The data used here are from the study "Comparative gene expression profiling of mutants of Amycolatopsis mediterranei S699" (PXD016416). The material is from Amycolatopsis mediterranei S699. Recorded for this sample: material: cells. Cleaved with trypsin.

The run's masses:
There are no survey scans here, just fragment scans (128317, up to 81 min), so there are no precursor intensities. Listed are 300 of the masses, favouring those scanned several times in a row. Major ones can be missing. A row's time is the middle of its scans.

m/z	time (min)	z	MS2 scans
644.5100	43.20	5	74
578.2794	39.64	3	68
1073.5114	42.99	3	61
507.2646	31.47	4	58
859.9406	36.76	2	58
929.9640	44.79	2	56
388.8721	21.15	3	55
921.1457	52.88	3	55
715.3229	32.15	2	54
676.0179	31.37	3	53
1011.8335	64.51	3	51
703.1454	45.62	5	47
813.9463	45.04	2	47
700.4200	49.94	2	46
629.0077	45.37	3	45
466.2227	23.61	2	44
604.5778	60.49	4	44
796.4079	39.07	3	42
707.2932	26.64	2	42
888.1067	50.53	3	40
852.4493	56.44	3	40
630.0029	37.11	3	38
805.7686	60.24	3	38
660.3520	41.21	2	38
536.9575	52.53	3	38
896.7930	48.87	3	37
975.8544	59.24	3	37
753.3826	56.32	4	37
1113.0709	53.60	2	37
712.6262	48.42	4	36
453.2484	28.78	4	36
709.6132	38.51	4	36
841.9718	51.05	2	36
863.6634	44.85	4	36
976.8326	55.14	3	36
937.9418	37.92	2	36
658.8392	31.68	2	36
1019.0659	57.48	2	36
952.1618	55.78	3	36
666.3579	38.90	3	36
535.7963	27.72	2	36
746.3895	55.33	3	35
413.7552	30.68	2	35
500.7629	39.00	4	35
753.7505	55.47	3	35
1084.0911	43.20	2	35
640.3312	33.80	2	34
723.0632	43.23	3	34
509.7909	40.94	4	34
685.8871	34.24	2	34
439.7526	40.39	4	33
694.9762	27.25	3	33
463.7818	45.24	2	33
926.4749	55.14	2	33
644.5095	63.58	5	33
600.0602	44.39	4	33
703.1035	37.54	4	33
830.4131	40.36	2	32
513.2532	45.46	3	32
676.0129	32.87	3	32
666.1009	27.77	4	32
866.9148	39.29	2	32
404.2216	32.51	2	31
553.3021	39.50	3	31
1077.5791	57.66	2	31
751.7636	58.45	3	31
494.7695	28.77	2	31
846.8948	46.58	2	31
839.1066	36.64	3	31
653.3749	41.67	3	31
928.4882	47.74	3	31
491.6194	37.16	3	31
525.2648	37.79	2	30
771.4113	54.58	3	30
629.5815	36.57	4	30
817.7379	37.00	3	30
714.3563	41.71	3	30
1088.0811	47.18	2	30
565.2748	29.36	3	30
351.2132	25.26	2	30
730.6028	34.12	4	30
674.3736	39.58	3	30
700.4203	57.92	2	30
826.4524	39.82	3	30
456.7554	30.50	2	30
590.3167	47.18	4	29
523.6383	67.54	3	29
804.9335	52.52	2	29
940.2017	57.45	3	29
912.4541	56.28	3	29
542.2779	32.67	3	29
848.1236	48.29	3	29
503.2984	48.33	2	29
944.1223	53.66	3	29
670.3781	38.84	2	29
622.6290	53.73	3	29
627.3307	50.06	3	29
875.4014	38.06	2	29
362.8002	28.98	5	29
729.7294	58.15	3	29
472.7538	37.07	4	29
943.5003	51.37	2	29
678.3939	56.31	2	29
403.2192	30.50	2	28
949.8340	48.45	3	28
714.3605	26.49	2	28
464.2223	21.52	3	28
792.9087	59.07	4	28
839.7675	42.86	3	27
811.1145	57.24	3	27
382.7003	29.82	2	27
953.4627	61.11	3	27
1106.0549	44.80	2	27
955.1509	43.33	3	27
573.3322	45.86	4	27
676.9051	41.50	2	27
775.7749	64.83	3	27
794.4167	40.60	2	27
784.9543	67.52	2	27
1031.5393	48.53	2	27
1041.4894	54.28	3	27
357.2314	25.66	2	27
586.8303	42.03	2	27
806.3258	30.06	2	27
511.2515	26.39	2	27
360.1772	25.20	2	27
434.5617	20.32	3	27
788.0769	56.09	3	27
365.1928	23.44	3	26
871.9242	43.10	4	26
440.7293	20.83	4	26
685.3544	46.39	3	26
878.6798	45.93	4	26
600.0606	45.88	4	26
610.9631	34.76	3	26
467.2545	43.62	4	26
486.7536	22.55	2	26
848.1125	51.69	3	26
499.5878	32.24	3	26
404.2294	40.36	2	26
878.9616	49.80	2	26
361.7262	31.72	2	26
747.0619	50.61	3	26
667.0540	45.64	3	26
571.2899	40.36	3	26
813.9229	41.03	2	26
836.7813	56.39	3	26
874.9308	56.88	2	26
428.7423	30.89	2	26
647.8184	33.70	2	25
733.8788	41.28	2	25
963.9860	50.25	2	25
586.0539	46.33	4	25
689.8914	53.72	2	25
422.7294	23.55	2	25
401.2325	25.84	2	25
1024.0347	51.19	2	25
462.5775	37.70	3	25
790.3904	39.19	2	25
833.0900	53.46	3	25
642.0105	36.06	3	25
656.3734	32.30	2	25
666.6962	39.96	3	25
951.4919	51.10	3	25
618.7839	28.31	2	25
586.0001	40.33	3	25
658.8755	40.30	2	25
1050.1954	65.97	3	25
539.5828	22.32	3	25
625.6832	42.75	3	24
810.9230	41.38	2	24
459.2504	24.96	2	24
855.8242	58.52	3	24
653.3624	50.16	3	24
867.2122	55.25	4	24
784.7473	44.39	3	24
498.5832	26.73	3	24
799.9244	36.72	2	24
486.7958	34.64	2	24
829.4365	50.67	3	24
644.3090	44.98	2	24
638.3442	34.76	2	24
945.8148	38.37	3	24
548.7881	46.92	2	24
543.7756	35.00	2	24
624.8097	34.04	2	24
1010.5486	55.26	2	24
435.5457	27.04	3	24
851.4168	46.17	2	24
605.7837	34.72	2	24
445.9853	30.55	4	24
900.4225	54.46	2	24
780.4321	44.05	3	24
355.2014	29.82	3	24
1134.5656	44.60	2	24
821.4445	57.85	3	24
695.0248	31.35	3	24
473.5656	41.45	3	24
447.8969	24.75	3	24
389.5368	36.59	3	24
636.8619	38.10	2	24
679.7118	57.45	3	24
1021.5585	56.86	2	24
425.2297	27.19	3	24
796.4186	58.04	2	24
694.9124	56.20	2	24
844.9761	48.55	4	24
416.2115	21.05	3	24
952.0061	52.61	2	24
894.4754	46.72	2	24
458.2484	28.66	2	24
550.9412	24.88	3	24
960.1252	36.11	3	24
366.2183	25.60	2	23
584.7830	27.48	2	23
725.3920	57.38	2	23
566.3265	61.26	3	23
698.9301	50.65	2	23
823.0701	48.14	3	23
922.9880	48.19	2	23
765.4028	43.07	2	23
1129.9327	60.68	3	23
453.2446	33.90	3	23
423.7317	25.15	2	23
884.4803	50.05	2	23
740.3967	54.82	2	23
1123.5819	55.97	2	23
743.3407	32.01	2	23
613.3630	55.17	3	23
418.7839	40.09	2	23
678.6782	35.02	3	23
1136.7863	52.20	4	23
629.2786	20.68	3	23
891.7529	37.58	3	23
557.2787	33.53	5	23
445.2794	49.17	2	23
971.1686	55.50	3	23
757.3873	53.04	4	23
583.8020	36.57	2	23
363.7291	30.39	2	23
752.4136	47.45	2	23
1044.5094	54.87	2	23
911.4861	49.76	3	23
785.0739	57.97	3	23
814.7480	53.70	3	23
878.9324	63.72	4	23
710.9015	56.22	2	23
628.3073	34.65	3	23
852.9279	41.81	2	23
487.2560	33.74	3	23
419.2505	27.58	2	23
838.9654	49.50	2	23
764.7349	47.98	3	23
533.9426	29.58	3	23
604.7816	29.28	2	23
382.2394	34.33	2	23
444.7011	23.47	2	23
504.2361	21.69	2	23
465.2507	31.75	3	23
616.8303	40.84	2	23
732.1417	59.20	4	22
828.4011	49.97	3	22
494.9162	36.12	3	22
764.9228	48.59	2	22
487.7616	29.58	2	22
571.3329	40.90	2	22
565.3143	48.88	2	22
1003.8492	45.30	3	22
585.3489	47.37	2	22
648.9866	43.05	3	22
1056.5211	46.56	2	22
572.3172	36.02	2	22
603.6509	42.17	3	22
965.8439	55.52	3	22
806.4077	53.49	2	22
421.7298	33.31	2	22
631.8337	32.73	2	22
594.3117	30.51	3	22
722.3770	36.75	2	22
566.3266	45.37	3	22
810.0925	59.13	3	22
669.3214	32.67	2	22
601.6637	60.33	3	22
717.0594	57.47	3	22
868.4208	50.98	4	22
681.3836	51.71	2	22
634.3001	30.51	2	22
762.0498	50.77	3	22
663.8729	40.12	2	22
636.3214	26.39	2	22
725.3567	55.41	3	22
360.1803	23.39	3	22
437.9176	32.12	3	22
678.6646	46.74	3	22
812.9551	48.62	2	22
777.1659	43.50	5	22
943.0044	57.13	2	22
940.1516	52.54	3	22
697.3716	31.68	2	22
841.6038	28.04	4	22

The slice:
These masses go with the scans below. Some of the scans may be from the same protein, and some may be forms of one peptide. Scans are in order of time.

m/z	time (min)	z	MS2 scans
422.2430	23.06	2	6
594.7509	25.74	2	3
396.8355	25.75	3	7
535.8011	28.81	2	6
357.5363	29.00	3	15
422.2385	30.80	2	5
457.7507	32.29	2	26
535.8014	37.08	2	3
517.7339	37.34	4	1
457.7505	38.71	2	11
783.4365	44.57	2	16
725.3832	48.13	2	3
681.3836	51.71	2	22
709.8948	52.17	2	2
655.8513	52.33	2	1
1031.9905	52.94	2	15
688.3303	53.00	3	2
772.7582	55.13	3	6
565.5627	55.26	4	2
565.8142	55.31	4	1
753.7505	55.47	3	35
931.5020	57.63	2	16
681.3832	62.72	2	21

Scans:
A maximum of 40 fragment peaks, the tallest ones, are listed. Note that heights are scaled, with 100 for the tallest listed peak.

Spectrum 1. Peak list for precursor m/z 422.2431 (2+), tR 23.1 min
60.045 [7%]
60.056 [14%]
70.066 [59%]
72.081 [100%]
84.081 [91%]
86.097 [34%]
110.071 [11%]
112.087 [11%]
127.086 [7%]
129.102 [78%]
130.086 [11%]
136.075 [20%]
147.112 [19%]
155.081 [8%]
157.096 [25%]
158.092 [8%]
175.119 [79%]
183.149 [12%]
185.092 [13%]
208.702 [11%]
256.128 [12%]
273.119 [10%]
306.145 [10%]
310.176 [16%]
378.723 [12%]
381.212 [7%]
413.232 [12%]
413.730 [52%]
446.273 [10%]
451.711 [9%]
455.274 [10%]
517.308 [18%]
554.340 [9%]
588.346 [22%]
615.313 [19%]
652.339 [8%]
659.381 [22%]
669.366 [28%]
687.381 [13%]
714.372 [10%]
Labelled peaks:
72.081  V immonium
86.097  L/I immonium
112.087  R-NH3 immonium
158.092  y1-NH3+
175.119  y1+
273.119  y2-NH3+
413.730  precursor-NH3++
455.274  b4+
554.340  b5+
652.339  b6-NH3+
669.366  b6+
687.381  y6+
Proposed peptides: {"RNALVDR": "almost certain, 99%"}
Source protein: 3-amino-5-hydroxybenzoate synthase (rifK, O52552)

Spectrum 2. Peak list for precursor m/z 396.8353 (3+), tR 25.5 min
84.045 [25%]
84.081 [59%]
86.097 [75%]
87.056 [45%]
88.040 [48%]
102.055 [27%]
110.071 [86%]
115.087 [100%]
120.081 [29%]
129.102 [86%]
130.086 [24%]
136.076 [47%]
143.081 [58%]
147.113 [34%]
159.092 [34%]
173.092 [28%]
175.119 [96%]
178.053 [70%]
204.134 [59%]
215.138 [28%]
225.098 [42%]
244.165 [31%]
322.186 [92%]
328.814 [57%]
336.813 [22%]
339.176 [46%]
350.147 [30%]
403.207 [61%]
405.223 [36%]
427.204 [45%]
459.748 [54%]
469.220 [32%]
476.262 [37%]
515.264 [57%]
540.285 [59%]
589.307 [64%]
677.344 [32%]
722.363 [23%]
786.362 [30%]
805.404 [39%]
Labelled peaks:
87.056  a1+
110.071  H immonium
120.081  F immonium
136.076  Y immonium
175.119  y1+
322.186  y2+
405.223  y3-CH4SO+
469.220  y3+
476.262  y4-CH4SO+
786.362  y6-CH4SO+
Proposed peptides: {"NSHYM[Oxidation]AM[Oxidation]FR": "highly likely, 90%"}
Source protein: 3-amino-5-hydroxybenzoate synthase (rifK, O52552)
Probable second peptide in the scan: AAELGAHLHDR, 3+, precursor 397.21. Ions: b2+ 143.081, y3+ 427.204, y4+ 540.285, y5+ 677.344, y7+ 805.404

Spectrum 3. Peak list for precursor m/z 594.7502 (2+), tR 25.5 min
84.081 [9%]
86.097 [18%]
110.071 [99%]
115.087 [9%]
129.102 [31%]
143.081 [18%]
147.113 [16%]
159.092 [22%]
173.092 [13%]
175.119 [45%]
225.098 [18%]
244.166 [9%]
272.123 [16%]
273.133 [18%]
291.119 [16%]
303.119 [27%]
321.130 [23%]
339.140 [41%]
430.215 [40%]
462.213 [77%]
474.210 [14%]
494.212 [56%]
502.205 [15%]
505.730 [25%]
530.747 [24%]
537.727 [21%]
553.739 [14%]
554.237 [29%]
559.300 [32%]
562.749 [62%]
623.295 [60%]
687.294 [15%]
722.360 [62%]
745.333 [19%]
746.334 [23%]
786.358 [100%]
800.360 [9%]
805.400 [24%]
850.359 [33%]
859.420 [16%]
Labelled peaks:
110.071  H immonium
175.119  y1+
321.130  b3-H2O+
339.140  b3+
462.213  y7-CH4SO++
474.210  a4+
494.212  y7++
502.205  b4+
505.730  y8-CH4SO++
537.727  y8++
562.749  precursor-CH4SO++
623.295  y5-CH4SO+
687.294  y5+
786.358  y6-CH4SO+
850.359  y6+
Proposed peptides: {"NSHYM[Oxidation]AM[Oxidation]FR": "almost certain, 99%"}
Source protein: 3-amino-5-hydroxybenzoate synthase (rifK, O52552)

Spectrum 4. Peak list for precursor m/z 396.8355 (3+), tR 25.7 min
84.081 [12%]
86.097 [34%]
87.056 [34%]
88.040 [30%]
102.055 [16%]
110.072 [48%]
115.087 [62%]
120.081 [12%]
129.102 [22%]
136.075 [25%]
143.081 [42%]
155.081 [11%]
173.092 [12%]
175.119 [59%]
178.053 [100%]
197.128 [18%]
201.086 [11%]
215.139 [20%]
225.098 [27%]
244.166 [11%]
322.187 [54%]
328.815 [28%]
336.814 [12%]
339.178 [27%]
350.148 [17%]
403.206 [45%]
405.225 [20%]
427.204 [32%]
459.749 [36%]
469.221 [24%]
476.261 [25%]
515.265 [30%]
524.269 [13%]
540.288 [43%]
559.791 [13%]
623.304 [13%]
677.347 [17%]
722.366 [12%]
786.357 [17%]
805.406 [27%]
The same precursor as scan 2 and at about the same time. Recurring here: that scan's y1+, y2+ and y3+.
Labelled peaks:
87.056  a1+
110.072  H immonium
120.081  F immonium
136.075  Y immonium
175.119  y1+
322.187  y2+
405.225  y3-CH4SO+
469.221  y3+
476.261  y4-CH4SO+
786.357  y6-CH4SO+
Proposed peptides: {"NSHYM[Oxidation]AM[Oxidation]FR": "highly likely, 90%"}
Source protein: 3-amino-5-hydroxybenzoate synthase (rifK, O52552)
Probable second peptide in the scan: AAELGAHLHDR, 3+, precursor 397.21. Ions: b2+ 143.081, y3+ 427.204, y4+ 540.288, y5+ 677.347, y7+ 805.406

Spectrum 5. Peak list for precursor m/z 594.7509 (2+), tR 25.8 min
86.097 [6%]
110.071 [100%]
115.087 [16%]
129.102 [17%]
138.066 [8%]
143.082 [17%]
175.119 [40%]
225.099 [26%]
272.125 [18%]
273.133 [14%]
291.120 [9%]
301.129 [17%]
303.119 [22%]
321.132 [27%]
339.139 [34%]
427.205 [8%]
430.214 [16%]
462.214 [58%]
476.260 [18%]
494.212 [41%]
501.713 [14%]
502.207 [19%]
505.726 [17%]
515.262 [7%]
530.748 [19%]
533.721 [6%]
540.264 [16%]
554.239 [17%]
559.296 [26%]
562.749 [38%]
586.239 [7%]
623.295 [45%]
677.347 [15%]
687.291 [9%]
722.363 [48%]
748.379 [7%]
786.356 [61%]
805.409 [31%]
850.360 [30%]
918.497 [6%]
The same precursor as scan 3 and at about the same time. Recurring here: scan 3's b3+, b4+, y1+, y5+, y6+ and y7++.
Labelled peaks:
110.071  H immonium
175.119  y1+
321.132  b3-H2O+
339.139  b3+
462.214  y7-CH4SO++
476.260  y4-CH4SO+
494.212  y7++
502.207  b4+
540.264  y4+
562.749  precursor-CH4SO++
586.239  precursor-NH3++
623.295  y5-CH4SO+
687.291  y5+
786.356  y6-CH4SO+
850.360  y6+
Proposed peptides: {"NSHYM[Oxidation]AM[Oxidation]FR": "almost certain, 99%"}
Source protein: 3-amino-5-hydroxybenzoate synthase (rifK, O52552)

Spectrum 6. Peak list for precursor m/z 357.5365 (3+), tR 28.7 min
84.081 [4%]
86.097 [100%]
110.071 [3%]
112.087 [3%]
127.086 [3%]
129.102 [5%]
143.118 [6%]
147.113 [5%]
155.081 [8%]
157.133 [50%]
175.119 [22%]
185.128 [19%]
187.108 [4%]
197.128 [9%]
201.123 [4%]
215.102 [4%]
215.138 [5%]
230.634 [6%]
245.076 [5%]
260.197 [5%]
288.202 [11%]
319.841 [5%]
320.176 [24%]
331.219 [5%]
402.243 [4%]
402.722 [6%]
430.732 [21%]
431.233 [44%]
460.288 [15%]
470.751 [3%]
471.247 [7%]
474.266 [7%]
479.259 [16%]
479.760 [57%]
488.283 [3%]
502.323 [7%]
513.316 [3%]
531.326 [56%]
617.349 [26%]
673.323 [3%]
Labelled peaks:
86.097  L/I immonium
112.087  R-NH3 immonium
175.119  y1+
230.634  y3++
319.841  y8+++
331.219  y2+
430.732  y7++
479.259  y8++
673.323  y5-NH3+
Proposed peptides: {"IPGLTEERR": "almost certain, 99%"}
Source protein: 3-amino-5-hydroxybenzoate synthase (rifK, O52552)

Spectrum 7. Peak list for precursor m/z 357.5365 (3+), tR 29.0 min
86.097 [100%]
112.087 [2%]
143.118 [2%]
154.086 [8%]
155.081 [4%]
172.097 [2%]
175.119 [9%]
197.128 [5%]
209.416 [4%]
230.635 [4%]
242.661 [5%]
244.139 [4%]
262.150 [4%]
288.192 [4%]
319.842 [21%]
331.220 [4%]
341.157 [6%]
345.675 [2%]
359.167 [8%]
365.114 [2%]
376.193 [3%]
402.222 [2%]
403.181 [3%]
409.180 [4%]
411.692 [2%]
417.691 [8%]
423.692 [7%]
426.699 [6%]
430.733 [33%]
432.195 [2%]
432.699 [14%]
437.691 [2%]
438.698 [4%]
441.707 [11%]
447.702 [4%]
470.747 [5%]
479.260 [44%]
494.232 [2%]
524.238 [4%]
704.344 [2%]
Same precursor as scan 6 and at about the same time. The peaks in common include that scan's y1+, y2+, y3++, y7++, y8++ and y8+++.
Labelled peaks:
86.097  L/I immonium
112.087  R-NH3 immonium
155.081  int PG
175.119  y1+
230.635  y3++
319.842  y8+++
331.220  y2+
402.222  y6++
430.733  y7++
470.747  y8-NH3++
479.260  y8++
Proposed peptides: {"IPGLTEERR": "almost certain, 99%"}
Source protein: 3-amino-5-hydroxybenzoate synthase (rifK, O52552)

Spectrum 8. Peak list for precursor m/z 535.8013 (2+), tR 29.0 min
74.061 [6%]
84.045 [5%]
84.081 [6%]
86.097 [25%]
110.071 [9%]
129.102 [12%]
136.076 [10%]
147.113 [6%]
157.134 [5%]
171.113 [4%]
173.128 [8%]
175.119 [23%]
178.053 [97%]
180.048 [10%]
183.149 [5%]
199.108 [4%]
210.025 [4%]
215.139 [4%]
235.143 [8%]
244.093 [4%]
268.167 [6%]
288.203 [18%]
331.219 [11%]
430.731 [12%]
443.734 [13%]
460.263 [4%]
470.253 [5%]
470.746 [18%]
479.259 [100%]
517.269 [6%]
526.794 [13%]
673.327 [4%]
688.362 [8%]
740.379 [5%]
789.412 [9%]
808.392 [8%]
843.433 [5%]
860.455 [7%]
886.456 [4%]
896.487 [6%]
Same neutral mass as scan 6, at another charge and at about the same time. Shared peaks include that scan's y1+, y2+, y7++ and y8++.
Labelled peaks:
74.061  T immonium
84.045  E-H2O immonium
86.097  L/I immonium
171.113  int GL
175.119  y1+
183.149  a2+
215.139  int LT
268.167  b3+
331.219  y2+
430.731  y7++
460.263  y3+
470.253  y8-H2O++
470.746  y8-NH3++
479.259  y8++
526.794  precursor-H2O++
673.327  y5-NH3+
740.379  b7+
843.433  y7-NH3+
860.455  y7+
896.487  b8+
Proposed peptides: {"IPGLTEERR": "almost certain, 99%"}
Source protein: 3-amino-5-hydroxybenzoate synthase (rifK, O52552)

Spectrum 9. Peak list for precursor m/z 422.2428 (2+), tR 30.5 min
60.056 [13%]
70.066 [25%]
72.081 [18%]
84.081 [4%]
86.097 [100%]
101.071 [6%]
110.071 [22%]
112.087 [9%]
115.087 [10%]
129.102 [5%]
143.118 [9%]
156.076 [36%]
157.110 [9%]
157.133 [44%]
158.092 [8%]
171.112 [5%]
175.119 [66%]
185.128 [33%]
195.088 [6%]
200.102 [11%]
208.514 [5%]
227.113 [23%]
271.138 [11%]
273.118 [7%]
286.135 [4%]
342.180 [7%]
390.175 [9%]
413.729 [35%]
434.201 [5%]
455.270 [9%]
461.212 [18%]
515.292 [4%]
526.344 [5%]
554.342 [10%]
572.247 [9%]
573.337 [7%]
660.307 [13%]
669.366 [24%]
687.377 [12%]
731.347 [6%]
Same precursor as scan 1, but 7 min later. Shared peaks include scan 1's b4+, b5+, b6+, y1+ and y6+.
Labelled peaks:
72.081  V immonium
86.097  L/I immonium
112.087  R-NH3 immonium
157.110  y1-H2O+
157.133  int AL-CO
158.092  y1-NH3+
175.119  y1+
185.128  int AL
273.118  y2-NH3+
413.729  precursor-NH3++
455.270  b4+
526.344  a5+
554.342  b5+
573.337  y5+
669.366  b6+
687.377  y6+
Proposed peptides: {"RNALVDR": "almost certain, 99%"}
Source protein: 3-amino-5-hydroxybenzoate synthase (rifK, O52552)

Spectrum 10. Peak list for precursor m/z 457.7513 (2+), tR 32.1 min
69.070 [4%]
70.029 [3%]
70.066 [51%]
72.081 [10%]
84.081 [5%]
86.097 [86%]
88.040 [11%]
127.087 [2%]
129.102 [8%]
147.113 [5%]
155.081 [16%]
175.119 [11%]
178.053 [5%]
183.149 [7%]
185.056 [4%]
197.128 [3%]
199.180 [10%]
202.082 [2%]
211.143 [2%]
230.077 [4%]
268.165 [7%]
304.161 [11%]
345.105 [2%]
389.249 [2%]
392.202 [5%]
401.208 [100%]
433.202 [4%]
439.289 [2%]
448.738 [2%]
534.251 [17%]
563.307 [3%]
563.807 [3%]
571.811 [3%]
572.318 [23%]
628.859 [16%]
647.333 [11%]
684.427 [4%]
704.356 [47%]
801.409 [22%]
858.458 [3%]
Compared with scan 8, the neutral mass is about 156.10 Da lighter. The peaks in common include scan 8's b3+ and y1+. Shifted by that mass, divided by the ion's charge: scan 8's y3+ to 304.161 (y2+ here), y7+ to 704.356 (y6+ here), y8++ to 401.208 (y7++ here).
Labelled peaks:
70.066  P immonium
86.097  L/I immonium
127.087  int PG-CO
155.081  int PG
175.119  y1+
183.149  a2+
211.143  b2+
268.165  b3+
304.161  y2+
392.202  y7-H2O++
401.208  y7++
433.202  y3+
534.251  y4+
647.333  y5+
704.356  y6+
801.409  y7+
Proposed peptides: {"IPGLTEER": "almost certain, 99%"}
Source protein: 3-amino-5-hydroxybenzoate synthase (rifK, O52552)

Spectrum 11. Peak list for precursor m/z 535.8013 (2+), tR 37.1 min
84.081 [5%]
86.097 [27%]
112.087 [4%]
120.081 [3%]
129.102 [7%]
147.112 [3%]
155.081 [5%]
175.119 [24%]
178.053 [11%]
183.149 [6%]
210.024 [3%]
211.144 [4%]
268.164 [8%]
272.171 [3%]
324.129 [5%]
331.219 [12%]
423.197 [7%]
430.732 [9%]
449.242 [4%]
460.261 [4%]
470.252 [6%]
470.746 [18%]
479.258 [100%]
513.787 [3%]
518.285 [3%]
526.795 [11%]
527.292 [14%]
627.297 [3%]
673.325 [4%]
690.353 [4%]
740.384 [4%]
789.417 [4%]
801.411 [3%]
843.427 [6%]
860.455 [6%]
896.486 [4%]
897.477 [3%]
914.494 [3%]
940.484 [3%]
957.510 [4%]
Same precursor as scan 8, but 8 min later. Recurring here: scan 8's b7+, b8+, y1+, y2+, y3+, y7+, y7++ and y8++.
Labelled peaks:
86.097  L/I immonium
112.087  R-NH3 immonium
155.081  int PG
175.119  y1+
183.149  a2+
211.144  b2+
268.164  b3+
331.219  y2+
430.732  y7++
460.261  y3+
470.252  y8-H2O++
470.746  y8-NH3++
479.258  y8++
526.795  precursor-H2O++
527.292  precursor-NH3++
627.297  int PGLTEE
673.325  y5-NH3+
690.353  y5+
740.384  b7+
843.427  y7-NH3+
860.455  y7+
896.486  b8+
940.484  y8-NH3+
957.510  y8+
Proposed peptides: {"IPGLTEERR": "almost certain, 99%"}
Source protein: 3-amino-5-hydroxybenzoate synthase (rifK, O52552)

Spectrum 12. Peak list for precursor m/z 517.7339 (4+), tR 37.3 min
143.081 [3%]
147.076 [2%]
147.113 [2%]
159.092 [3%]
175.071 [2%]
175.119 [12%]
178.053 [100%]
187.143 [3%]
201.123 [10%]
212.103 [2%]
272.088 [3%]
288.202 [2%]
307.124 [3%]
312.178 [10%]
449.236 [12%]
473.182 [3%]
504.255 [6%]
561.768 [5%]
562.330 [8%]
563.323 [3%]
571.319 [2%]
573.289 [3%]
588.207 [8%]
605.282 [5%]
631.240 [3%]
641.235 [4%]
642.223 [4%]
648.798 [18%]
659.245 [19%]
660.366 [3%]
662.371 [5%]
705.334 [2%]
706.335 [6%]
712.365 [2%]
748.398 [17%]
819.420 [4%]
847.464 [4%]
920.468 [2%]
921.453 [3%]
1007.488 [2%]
Labelled peaks:
147.076  int SS-CO
159.092  W immonium
175.071  int SS
175.119  y1+
201.123  int IS
212.103  int PN
312.178  y2+
449.236  y3+
473.182  b4+
504.255  y7++
561.768  y8++
588.207  b5+
605.282  y9++
641.235  b6-H2O+
642.223  b6-NH3+
648.798  y10++
659.245  b6+
705.334  y11++
748.398  y5+
847.464  y6+
1007.488  y7+
Proposed peptides: {"C[Carbamidomethyl]PNTDAISSDC[Carbamidomethyl]VWLHHR": "almost certain, 99%"}
Source protein: 3-amino-5-hydroxybenzoate synthase (rifK, O52552)

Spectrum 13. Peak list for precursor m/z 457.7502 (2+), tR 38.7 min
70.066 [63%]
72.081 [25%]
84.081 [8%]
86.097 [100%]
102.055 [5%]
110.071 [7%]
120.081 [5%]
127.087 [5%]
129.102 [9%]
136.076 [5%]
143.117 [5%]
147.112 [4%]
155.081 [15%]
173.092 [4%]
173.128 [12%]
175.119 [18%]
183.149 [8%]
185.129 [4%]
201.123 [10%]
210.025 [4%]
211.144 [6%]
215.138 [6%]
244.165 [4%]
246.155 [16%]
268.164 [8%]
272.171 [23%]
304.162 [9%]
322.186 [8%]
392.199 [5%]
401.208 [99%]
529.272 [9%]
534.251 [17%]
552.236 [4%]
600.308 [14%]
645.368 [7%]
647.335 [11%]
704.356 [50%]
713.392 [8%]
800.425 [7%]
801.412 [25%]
The same precursor as scan 10, but 7 min later. Shared peaks include scan 10's b3+, y1+, y2+, y4+, y5+, y6+, y7+ and y7++.
Labelled peaks:
70.066  P immonium
86.097  L/I immonium
102.055  E immonium
127.087  int PG-CO
155.081  int PG
175.119  y1+
183.149  a2+
211.144  b2+
215.138  int LT
268.164  b3+
304.162  y2+
392.199  y7-H2O++
401.208  y7++
534.251  y4+
647.335  y5+
704.356  y6+
801.412  y7+
Proposed peptides: {"IPGLTEER": "almost certain, 99%"}
Source protein: 3-amino-5-hydroxybenzoate synthase (rifK, O52552)

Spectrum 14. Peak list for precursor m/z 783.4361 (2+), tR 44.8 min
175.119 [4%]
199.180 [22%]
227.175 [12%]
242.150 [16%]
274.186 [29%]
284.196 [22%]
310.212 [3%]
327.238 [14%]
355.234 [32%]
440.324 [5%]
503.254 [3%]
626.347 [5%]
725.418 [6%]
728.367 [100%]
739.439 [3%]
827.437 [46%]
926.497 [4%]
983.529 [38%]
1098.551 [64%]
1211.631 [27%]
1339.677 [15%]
Labelled peaks:
175.119  y1+
199.180  a2+
227.175  b2+
242.150  int LGA
274.186  y2+
284.196  b3+
327.238  a4+
355.234  b4+
503.254  y5+
728.367  y7+
739.439  b8+
827.437  y8+
926.497  y9+
983.529  y10+
1098.551  y11+
1211.631  y12+
Proposed peptides: {"LLGAIDGVVPQGGDVR": "almost certain, 99%"}
Source protein: 3-amino-5-hydroxybenzoate synthase (rifK, O52552)

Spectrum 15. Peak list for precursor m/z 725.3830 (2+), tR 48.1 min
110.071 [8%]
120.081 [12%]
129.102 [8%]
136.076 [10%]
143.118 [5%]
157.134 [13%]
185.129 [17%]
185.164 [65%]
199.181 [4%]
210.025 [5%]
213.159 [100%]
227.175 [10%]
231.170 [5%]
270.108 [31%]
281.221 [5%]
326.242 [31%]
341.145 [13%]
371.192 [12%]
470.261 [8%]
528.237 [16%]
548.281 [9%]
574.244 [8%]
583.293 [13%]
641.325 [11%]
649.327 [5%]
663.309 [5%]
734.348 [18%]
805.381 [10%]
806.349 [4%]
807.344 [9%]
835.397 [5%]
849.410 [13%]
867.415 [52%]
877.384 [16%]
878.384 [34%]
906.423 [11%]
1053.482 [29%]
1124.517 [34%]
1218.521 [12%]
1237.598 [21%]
Labelled peaks:
110.071  H immonium
157.134  int LA-CO
185.129  int LA
185.164  a2+
199.181  int LL-CO
213.159  b2+
227.175  int LL
326.242  b3+
371.192  int LAGE
528.237  y5+
548.281  int PELHA
641.325  y6+
649.327  int PELHAT
849.410  y8-H2O+
867.415  y8+
1053.482  y10+
1124.517  y11+
1237.598  y12+
Proposed peptides: {"VLLAGEPELHATAE": "highly likely, 90%"}
Source protein: 3-amino-5-hydroxybenzoate synthase (rifK, O52552)

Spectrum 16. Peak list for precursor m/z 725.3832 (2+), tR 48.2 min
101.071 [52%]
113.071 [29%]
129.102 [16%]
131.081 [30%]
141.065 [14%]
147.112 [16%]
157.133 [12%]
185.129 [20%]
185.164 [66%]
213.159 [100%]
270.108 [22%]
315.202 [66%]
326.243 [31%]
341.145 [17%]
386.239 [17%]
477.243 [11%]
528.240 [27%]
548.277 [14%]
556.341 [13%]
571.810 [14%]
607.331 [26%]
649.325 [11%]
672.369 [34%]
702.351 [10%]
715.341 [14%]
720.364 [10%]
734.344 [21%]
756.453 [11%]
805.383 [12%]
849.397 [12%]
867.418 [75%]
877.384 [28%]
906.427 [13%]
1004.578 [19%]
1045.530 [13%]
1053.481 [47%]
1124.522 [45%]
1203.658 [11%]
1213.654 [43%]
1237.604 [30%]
The same precursor as scan 15 and at about the same time. Recurring here: scan 15's b2+, b3+, y5+, y8+, y10+, y11+ and y12+.
Labelled peaks:
157.133  int LA-CO
185.129  int LA
185.164  a2+
213.159  b2+
326.243  b3+
477.243  int PELH
528.240  y5+
607.331  b12-H2O++
649.325  int PELHAT
867.418  y8+
1053.481  y10+
1124.522  y11+
1213.654  b12-H2O+
1237.604  y12+
Proposed peptides: {"VLLAGEPELHATAE": "highly likely, 90%"}
Source protein: 3-amino-5-hydroxybenzoate synthase (rifK, O52552)

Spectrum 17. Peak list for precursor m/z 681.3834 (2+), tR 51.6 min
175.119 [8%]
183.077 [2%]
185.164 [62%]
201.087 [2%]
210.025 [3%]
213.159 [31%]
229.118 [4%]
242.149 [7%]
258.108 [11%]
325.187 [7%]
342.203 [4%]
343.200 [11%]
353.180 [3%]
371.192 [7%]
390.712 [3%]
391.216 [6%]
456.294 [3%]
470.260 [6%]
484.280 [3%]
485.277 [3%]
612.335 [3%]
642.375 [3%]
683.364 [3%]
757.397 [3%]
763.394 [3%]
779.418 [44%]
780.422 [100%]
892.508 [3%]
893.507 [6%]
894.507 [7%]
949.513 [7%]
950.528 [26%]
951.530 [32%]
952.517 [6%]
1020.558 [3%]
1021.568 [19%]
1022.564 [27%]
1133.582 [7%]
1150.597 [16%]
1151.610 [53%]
Labelled peaks:
175.119  y1+
183.077  int EA-H2O
185.164  a2+
201.087  int EA
213.159  b2+
229.118  int VE
242.149  int AGL
258.108  int EAG
342.203  b3+
371.192  int EAGL
470.260  b5+
779.418  y7+
892.508  y8+
949.513  y9+
951.530  b10-H2O+
1020.558  y10+
1022.564  b11-H2O+
Proposed peptides: {"LVEAGLPAFAAFR": "almost certain, 99%"}
Source protein: 3-amino-5-hydroxybenzoate synthase (rifK, O52552)

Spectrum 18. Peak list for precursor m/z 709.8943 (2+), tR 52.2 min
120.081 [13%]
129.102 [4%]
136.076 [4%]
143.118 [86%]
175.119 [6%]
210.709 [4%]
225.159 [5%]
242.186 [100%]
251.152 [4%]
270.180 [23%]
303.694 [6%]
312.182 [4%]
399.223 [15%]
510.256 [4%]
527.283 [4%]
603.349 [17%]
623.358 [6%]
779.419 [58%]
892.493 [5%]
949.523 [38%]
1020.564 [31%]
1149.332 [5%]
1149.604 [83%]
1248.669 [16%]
Relative to scan 17, this peptide measures about 57.02 Da heavier. The peaks in common include scan 17's y1+, y7+, y8+, y9+ and y10+. Moved by the same mass: that scan's b2+ to 270.180, b3+ to 399.223, b5+ to 527.283.
Labelled peaks:
120.081  F immonium
143.118  a1+
175.119  y1+
242.186  a2+
270.180  b2+
399.223  b3+
527.283  b5+
779.419  y7+
892.493  y8+
949.523  y9+
1020.564  y10+
1149.604  y11+
1248.669  y12+
Proposed peptides: {"[Carbamidomethyl]-LVEAGLPAFAAFR": "more likely than not, 70%"}
Source protein: 3-amino-5-hydroxybenzoate synthase (rifK, O52552), if the peptide is right

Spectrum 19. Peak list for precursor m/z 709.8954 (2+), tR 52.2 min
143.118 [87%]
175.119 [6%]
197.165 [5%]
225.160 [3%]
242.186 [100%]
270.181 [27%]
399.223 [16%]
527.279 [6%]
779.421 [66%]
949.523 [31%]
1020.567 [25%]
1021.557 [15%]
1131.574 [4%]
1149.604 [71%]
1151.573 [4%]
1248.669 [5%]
Relative to scan 17, the neutral mass is about 57.02 Da heavier. The peaks in common include scan 17's y1+, y7+, y9+ and y10+. Shifted by that mass: that scan's b2+ to 270.181, b3+ to 399.223, b5+ to 527.279.
Labelled peaks:
143.118  a1+
175.119  y1+
242.186  a2+
270.181  b2+
399.223  b3+
527.279  b5+
779.421  y7+
949.523  y9+
1020.567  y10+
1149.604  y11+
1248.669  y12+
Proposed peptides: {"[Carbamidomethyl]-LVEAGLPAFAAFR": "more likely than not, 80%"}
Source protein: 3-amino-5-hydroxybenzoate synthase (rifK, O52552), if the peptide is right

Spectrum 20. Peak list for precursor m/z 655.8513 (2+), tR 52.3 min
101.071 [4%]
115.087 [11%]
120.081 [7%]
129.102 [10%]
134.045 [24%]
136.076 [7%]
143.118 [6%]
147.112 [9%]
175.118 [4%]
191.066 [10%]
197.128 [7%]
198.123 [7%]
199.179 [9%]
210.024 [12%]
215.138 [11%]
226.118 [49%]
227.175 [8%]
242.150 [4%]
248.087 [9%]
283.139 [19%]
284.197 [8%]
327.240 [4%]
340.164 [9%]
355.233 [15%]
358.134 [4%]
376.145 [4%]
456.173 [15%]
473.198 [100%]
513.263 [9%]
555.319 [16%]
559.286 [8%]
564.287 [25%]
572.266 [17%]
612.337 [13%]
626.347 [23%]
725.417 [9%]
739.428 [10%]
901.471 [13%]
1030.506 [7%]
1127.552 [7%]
Compared with scan 14, this peptide measures about 255.17 Da lighter. Shared peaks include that scan's b2+, b3+, b4+ and b8+. Moved by the same mass: scan 14's y5+ to 248.087 (y3+ here), y7+ to 473.198 (y5+ here), y8+ to 572.266 (y6+ here).
Labelled peaks:
101.071  Q immonium
134.045  y1+
191.066  y2+
197.128  int VP
198.123  int PQ-CO
199.179  a2+
226.118  int PQ
227.175  b2+
242.150  int LGA
248.087  y3+
283.139  int PQG
284.197  b3+
327.240  a4+
340.164  int PQGG
355.233  b4+
358.134  y4-H2O+
376.145  y4+
456.173  y5-NH3+
473.198  y5+
572.266  y6+
739.428  b8+
Proposed peptides: {"LLGAIDGVVPQGGD": "almost certain, 99%"}
Source protein: 3-amino-5-hydroxybenzoate synthase (rifK, O52552)

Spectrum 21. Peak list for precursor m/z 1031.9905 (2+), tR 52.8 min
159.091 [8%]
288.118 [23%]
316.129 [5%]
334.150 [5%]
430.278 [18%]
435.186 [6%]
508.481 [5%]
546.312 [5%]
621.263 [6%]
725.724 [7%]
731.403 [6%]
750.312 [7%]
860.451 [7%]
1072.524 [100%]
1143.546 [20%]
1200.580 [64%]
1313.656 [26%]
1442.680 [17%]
Labelled peaks:
159.091  W immonium
288.118  b3+
316.129  int WE
430.278  y4+
435.186  b4+
621.263  b5+
731.403  y7+
750.312  b6+
860.451  y8+
1072.524  y10+
1143.546  y11+
1200.580  y12+
1313.656  y13+
Proposed peptides: {"TDAFWELGAPDESVDAIAR": "almost certain, 99%"}
Source protein: 3-amino-5-hydroxybenzoate synthase (rifK, O52552)

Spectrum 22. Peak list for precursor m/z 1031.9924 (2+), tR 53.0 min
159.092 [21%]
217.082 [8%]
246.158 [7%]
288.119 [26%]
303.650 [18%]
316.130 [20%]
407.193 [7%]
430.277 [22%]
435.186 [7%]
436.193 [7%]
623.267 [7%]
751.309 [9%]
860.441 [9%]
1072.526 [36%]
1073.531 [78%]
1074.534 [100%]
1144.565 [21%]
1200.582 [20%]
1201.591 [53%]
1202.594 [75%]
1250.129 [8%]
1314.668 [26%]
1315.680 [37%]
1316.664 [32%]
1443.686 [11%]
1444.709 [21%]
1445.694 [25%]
Same precursor as scan 21 and at about the same time. The peaks in common include scan 21's b3+, b4+, y4+, y8+, y10+ and y12+.
Labelled peaks:
159.092  W immonium
217.082  b2+
246.158  y2+
288.119  b3+
407.193  a4+
430.277  y4+
435.186  b4+
860.441  y8+
1072.526  y10+
1200.582  y12+
Proposed peptides: {"TDAFWELGAPDESVDAIAR": "highly likely, 90%"}
Source protein: 3-amino-5-hydroxybenzoate synthase (rifK, O52552)

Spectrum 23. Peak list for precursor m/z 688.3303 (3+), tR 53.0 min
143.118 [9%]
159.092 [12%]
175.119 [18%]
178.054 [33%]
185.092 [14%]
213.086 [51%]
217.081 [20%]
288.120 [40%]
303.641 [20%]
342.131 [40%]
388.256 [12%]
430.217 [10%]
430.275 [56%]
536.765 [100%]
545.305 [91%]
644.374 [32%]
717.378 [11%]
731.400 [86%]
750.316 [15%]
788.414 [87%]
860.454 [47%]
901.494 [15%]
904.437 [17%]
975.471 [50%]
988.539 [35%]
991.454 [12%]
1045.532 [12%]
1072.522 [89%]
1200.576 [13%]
The same neutral mass as scan 22, at another charge and at about the same time. Recurring here: that scan's b2+, b3+, y4+, y8+, y10+ and y12+.
Labelled peaks:
159.092  W immonium
175.119  y1+
185.092  int PD-CO
213.086  int PD
217.081  b2+
288.120  b3+
342.131  int PDE
430.275  y4+
536.765  y10++
545.305  y5+
644.374  y6+
731.400  y7+
750.316  b6+
860.454  y8+
975.471  y9+
991.454  b9+
1072.522  y10+
1200.576  y12+
Proposed peptides: {"TDAFWELGAPDESVDAIAR": "almost certain, 99%"}
Source protein: 3-amino-5-hydroxybenzoate synthase (rifK, O52552)

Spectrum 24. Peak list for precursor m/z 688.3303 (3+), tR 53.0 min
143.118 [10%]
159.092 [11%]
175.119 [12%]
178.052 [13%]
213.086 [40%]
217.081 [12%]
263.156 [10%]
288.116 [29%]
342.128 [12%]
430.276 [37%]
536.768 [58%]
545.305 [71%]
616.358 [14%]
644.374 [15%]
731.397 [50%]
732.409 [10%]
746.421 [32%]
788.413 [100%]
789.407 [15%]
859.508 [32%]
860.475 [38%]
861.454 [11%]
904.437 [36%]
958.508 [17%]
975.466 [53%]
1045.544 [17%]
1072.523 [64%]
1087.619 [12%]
The same precursor as scan 23 and at about the same time. Shared peaks include that scan's y1+, y4+, y5+, y6+, y7+, y9+, y10+ and y10++.
Labelled peaks:
159.092  W immonium
175.119  y1+
213.086  int PD
217.081  b2+
288.116  b3+
342.128  int PDE
430.276  y4+
536.768  y10++
545.305  y5+
644.374  y6+
731.397  y7+
975.466  y9+
1072.523  y10+
Proposed peptides: {"TDAFWELGAPDESVDAIAR": "almost certain, 99%"}
Source protein: 3-amino-5-hydroxybenzoate synthase (rifK, O52552)

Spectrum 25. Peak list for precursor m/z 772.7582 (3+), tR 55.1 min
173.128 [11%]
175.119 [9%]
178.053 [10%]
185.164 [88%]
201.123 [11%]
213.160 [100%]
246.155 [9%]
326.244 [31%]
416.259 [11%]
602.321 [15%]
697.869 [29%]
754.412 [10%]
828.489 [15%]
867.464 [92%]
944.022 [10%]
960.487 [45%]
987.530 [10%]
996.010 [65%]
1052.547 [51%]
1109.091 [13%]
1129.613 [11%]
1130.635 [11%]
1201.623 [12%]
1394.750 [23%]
Against scan 16, the neutral mass is about 866.50 Da heavier. The peaks in common include that scan's b2+ and b3+. Moved by the same mass: scan 16's y5+ to 1394.750 (y13+ here).
Labelled peaks:
175.119  y1+
185.164  a2+
213.160  b2+
246.155  y2+
326.244  b3+
416.259  y4+
602.321  y6+
697.869  y13++
754.412  y14++
828.489  y8+
867.464  y16++
960.487  y18++
996.010  y19++
1052.547  y20++
1109.091  y21++
1129.613  y11+
1394.750  y13+
Proposed peptides: {"VLLAGEPELH[Carbamidomethyl]ATAEIIADAVAR": "more likely than not, 65%", "VLLAGEPELHATAE[Carbamidomethyl]IIADAVAR": "less likely, 10%"}
Localization is not certain.
Source protein: 3-amino-5-hydroxybenzoate synthase (rifK, O52552), if the peptide is right

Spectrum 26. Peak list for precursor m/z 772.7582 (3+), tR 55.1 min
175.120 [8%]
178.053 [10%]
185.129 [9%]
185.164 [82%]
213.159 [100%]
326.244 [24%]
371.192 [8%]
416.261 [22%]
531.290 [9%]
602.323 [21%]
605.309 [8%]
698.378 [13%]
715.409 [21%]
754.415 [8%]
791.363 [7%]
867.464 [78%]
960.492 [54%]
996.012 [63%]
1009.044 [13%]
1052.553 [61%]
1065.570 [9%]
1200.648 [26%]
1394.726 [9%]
Compared with scan 16, this peptide measures about 866.50 Da heavier. The peaks in common include that scan's b2+ and b3+. Moved by the same mass: scan 16's y5+ to 1394.726 (y13+ here).
Labelled peaks:
175.120  y1+
185.129  int LA
185.164  a2+
213.159  b2+
326.244  b3+
371.192  int LAGE
416.261  y4+
531.290  y5+
602.323  y6+
698.378  y7-NH3+
715.409  y7+
754.415  y14++
867.464  y16++
960.492  y18++
996.012  y19++
1052.553  y20++
1200.648  y12+
1394.726  y13+
Proposed peptides: {"VLLAGEPELH[Carbamidomethyl]ATAEIIADAVAR": "more likely than not, 75%", "VLLAGEPE[Carbamidomethyl]LHATAEIIADAVAR": "less likely, 5%", "VLLAGEPELHATAE[Carbamidomethyl]IIADAVAR": "less likely, 5%"}
Localization is not certain.
Source protein: 3-amino-5-hydroxybenzoate synthase (rifK, O52552)

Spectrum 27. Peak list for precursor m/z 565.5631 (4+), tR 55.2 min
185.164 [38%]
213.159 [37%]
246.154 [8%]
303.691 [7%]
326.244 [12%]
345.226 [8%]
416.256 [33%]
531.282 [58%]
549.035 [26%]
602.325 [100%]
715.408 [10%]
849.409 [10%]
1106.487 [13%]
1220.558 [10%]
Labelled peaks:
185.164  a2+
213.159  b2+
246.154  y2+
326.244  b3+
345.226  y3+
416.256  y4+
531.282  y5+
602.325  y6+
715.408  y7+
Proposed peptides: {"VLLAGEPELHATAEIIADAVAR": "highly likely, 90%"}
Source protein: 3-amino-5-hydroxybenzoate synthase (rifK, O52552)

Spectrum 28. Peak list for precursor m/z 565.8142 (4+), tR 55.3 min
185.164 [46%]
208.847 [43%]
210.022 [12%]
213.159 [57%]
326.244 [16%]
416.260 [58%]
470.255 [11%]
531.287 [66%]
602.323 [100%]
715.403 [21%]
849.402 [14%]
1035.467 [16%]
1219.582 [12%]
Labelled peaks:
185.164  a2+
213.159  b2+
326.244  b3+
416.260  y4+
531.287  y5+
602.323  y6+
715.403  y7+
Proposed peptides: {"VLLAGEPELHATAEIIADAVAR selected as M+1": "highly likely, 90%"}
Source protein: 3-amino-5-hydroxybenzoate synthase (rifK, O52552)

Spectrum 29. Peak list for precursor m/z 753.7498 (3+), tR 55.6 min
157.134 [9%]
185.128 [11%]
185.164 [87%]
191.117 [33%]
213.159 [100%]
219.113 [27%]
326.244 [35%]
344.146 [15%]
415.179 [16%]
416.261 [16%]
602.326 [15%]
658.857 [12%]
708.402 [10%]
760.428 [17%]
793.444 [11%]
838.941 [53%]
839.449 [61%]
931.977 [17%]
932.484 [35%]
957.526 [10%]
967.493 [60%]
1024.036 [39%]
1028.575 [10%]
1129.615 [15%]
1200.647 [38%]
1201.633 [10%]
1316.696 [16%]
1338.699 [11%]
Same neutral mass as scan 27, in a different charge state and at about the same time. The peaks in common include scan 27's b2+, b3+, y4+ and y6+.
Labelled peaks:
157.134  int LA-CO
185.128  int LA
185.164  a2+
213.159  b2+
326.244  b3+
416.261  y4+
602.326  y6+
838.941  y16++
839.449  y16++ iso1
931.977  y18++
932.484  y18++ iso1
957.526  y9+
967.493  y19++
1024.036  y20++
1028.575  y10+
1129.615  y11+
1200.647  y12+
Proposed peptides: {"VLLAGEPELHATAEIIADAVAR": "highly likely, 90%"}
Source protein: 3-amino-5-hydroxybenzoate synthase (rifK, O52552)

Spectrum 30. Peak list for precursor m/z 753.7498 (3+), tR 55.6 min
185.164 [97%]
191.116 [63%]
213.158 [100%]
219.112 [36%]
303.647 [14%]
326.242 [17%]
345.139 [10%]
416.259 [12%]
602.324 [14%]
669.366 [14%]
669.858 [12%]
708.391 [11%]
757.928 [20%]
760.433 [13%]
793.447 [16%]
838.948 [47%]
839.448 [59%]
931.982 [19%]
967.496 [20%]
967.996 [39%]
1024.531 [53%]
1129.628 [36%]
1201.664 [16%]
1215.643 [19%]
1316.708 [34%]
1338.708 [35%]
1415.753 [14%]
The same precursor as scan 29 and at about the same time. The peaks in common include scan 29's b2+, b3+, y4+, y6+, y11+, y16++, y18++ and y19++.
Labelled peaks:
185.164  a2+
213.158  b2+
326.242  b3+
416.259  y4+
602.324  y6+
669.366  y13++
838.948  y16++
839.448  y16++ iso1
931.982  y18++
967.496  y19++
967.996  y19++ iso1
1129.628  y11+
Proposed peptides: {"VLLAGEPELHATAEIIADAVAR": "highly likely, 90%"}
Source protein: 3-amino-5-hydroxybenzoate synthase (rifK, O52552)

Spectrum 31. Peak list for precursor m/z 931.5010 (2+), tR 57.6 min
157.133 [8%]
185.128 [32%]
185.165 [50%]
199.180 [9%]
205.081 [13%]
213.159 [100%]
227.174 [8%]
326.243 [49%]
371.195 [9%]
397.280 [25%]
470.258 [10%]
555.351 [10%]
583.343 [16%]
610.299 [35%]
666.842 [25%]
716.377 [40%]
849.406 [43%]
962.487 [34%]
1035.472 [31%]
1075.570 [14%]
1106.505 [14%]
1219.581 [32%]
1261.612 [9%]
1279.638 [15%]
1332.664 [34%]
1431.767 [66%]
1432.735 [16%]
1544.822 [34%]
Against scan 29, this peptide measures about 397.24 Da lighter. The peaks in common include scan 29's b2+ and b3+. Moved by the same mass: scan 29's y6+ to 205.081 (y2+ here).
Labelled peaks:
157.133  int LA-CO
185.128  int LA
185.165  a2+
199.180  int LL-CO
205.081  y2+
213.159  b2+
227.174  int LL
326.243  b3+
397.280  b4+
555.351  a6+
583.343  b6+
716.377  b14++
1279.638  y12+
1544.822  b15+
Proposed peptides: {"VLLAGEPELHATAEIIAD": "highly likely, 90%"}
Source protein: 3-amino-5-hydroxybenzoate synthase (rifK, O52552)

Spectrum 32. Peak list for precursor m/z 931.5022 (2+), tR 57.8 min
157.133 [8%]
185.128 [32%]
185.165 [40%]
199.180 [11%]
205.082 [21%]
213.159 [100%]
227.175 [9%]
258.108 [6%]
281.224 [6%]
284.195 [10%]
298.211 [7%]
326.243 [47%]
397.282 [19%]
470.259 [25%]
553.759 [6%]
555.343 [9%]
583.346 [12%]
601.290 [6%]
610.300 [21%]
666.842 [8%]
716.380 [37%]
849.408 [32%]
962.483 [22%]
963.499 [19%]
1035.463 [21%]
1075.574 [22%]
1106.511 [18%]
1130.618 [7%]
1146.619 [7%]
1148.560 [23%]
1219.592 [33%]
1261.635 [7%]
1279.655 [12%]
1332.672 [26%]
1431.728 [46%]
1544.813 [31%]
Same precursor as scan 31 and at about the same time. Shared peaks include that scan's b2+, b3+, b4+, b6+, b14++, b15+, y2+ and y12+.
Labelled peaks:
157.133  int LA-CO
185.128  int LA
185.165  a2+
199.180  int LL-CO
205.082  y2+
213.159  b2+
227.175  int LL
258.108  int AGE
298.211  int LLA
326.243  b3+
397.282  b4+
583.346  b6+
716.380  b14++
1130.618  b11+
1261.635  y12-H2O+
1279.655  y12+
1431.728  b14+
1544.813  b15+
Proposed peptides: {"VLLAGEPELHATAEIIAD": "highly likely, 90%"}
Source protein: 3-amino-5-hydroxybenzoate synthase (rifK, O52552)

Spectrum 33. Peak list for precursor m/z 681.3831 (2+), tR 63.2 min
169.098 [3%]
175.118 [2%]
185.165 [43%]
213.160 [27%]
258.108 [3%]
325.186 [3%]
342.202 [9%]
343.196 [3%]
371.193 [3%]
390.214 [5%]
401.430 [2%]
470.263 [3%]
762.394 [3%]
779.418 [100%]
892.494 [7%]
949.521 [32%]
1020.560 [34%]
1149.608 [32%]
The same precursor as scan 17, but 12 min later. The peaks in common include scan 17's b2+, b3+, b5+, y1+, y7+, y8+, y9+ and y10+.
Labelled peaks:
169.098  int PA
175.118  y1+
185.165  a2+
213.160  b2+
258.108  int EAG
342.202  b3+
371.193  int EAGL
390.214  y7++
470.263  b5+
762.394  y7-NH3+
779.418  y7+
892.494  y8+
949.521  y9+
1020.560  y10+
1149.608  y11+
Proposed peptides: {"LVEAGLPAFAAFR": "almost certain, 99%"}
Source protein: 3-amino-5-hydroxybenzoate synthase (rifK, O52552)

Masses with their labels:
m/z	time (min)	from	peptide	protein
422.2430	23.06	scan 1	RNALVDR	rifK
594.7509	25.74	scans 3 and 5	NSHYM[Oxidation]AM[Oxidation]FR	rifK
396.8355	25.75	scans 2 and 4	NSHYM[Oxidation]AM[Oxidation]FR	rifK
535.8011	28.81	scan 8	IPGLTEERR	rifK
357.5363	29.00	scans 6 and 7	IPGLTEERR	rifK
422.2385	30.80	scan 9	RNALVDR	rifK
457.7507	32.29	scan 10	IPGLTEER	rifK
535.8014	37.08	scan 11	IPGLTEERR	rifK
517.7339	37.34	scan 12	C[Carbamidomethyl]PNTDAISSDC[Carbamidomethyl]VWLHHR	rifK
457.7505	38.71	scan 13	IPGLTEER	rifK
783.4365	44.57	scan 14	LLGAIDGVVPQGGDVR	rifK
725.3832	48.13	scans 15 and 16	VLLAGEPELHATAE	rifK
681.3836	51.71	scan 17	LVEAGLPAFAAFR	rifK
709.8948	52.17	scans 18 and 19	[Carbamidomethyl]-LVEAGLPAFAAFR (uncertain)	rifK, if the peptide is right
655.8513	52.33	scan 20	LLGAIDGVVPQGGD	rifK
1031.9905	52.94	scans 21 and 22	TDAFWELGAPDESVDAIAR	rifK
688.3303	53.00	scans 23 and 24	TDAFWELGAPDESVDAIAR	rifK
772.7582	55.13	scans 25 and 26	VLLAGEPELH[Carbamidomethyl]ATAEIIADAVAR (site uncertain)	rifK
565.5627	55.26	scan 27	VLLAGEPELHATAEIIADAVAR	rifK
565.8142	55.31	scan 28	VLLAGEPELHATAEIIADAVAR selected as M+1	rifK
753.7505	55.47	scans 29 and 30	VLLAGEPELHATAEIIADAVAR	rifK
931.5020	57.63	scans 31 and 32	VLLAGEPELHATAEIIAD	rifK
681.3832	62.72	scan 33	LVEAGLPAFAAFR	rifK

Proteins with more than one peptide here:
- Scans 1, 2, 3, 4, 5, 6, 7, 8, 9, 10, 11, 12, 13, 14, 15, 16, 17, 20, 21, 22, 23, 24, 26, 27, 28, 29, 30, 31, 32 and 33: 12 peptides of 3-amino-5-hydroxybenzoate synthase (rifK, O52552). These scans cover residues 269-284, 288-324, 329-347 and 349-387 of its 388 residues. Scans 18, 19 and 25 may belong here too.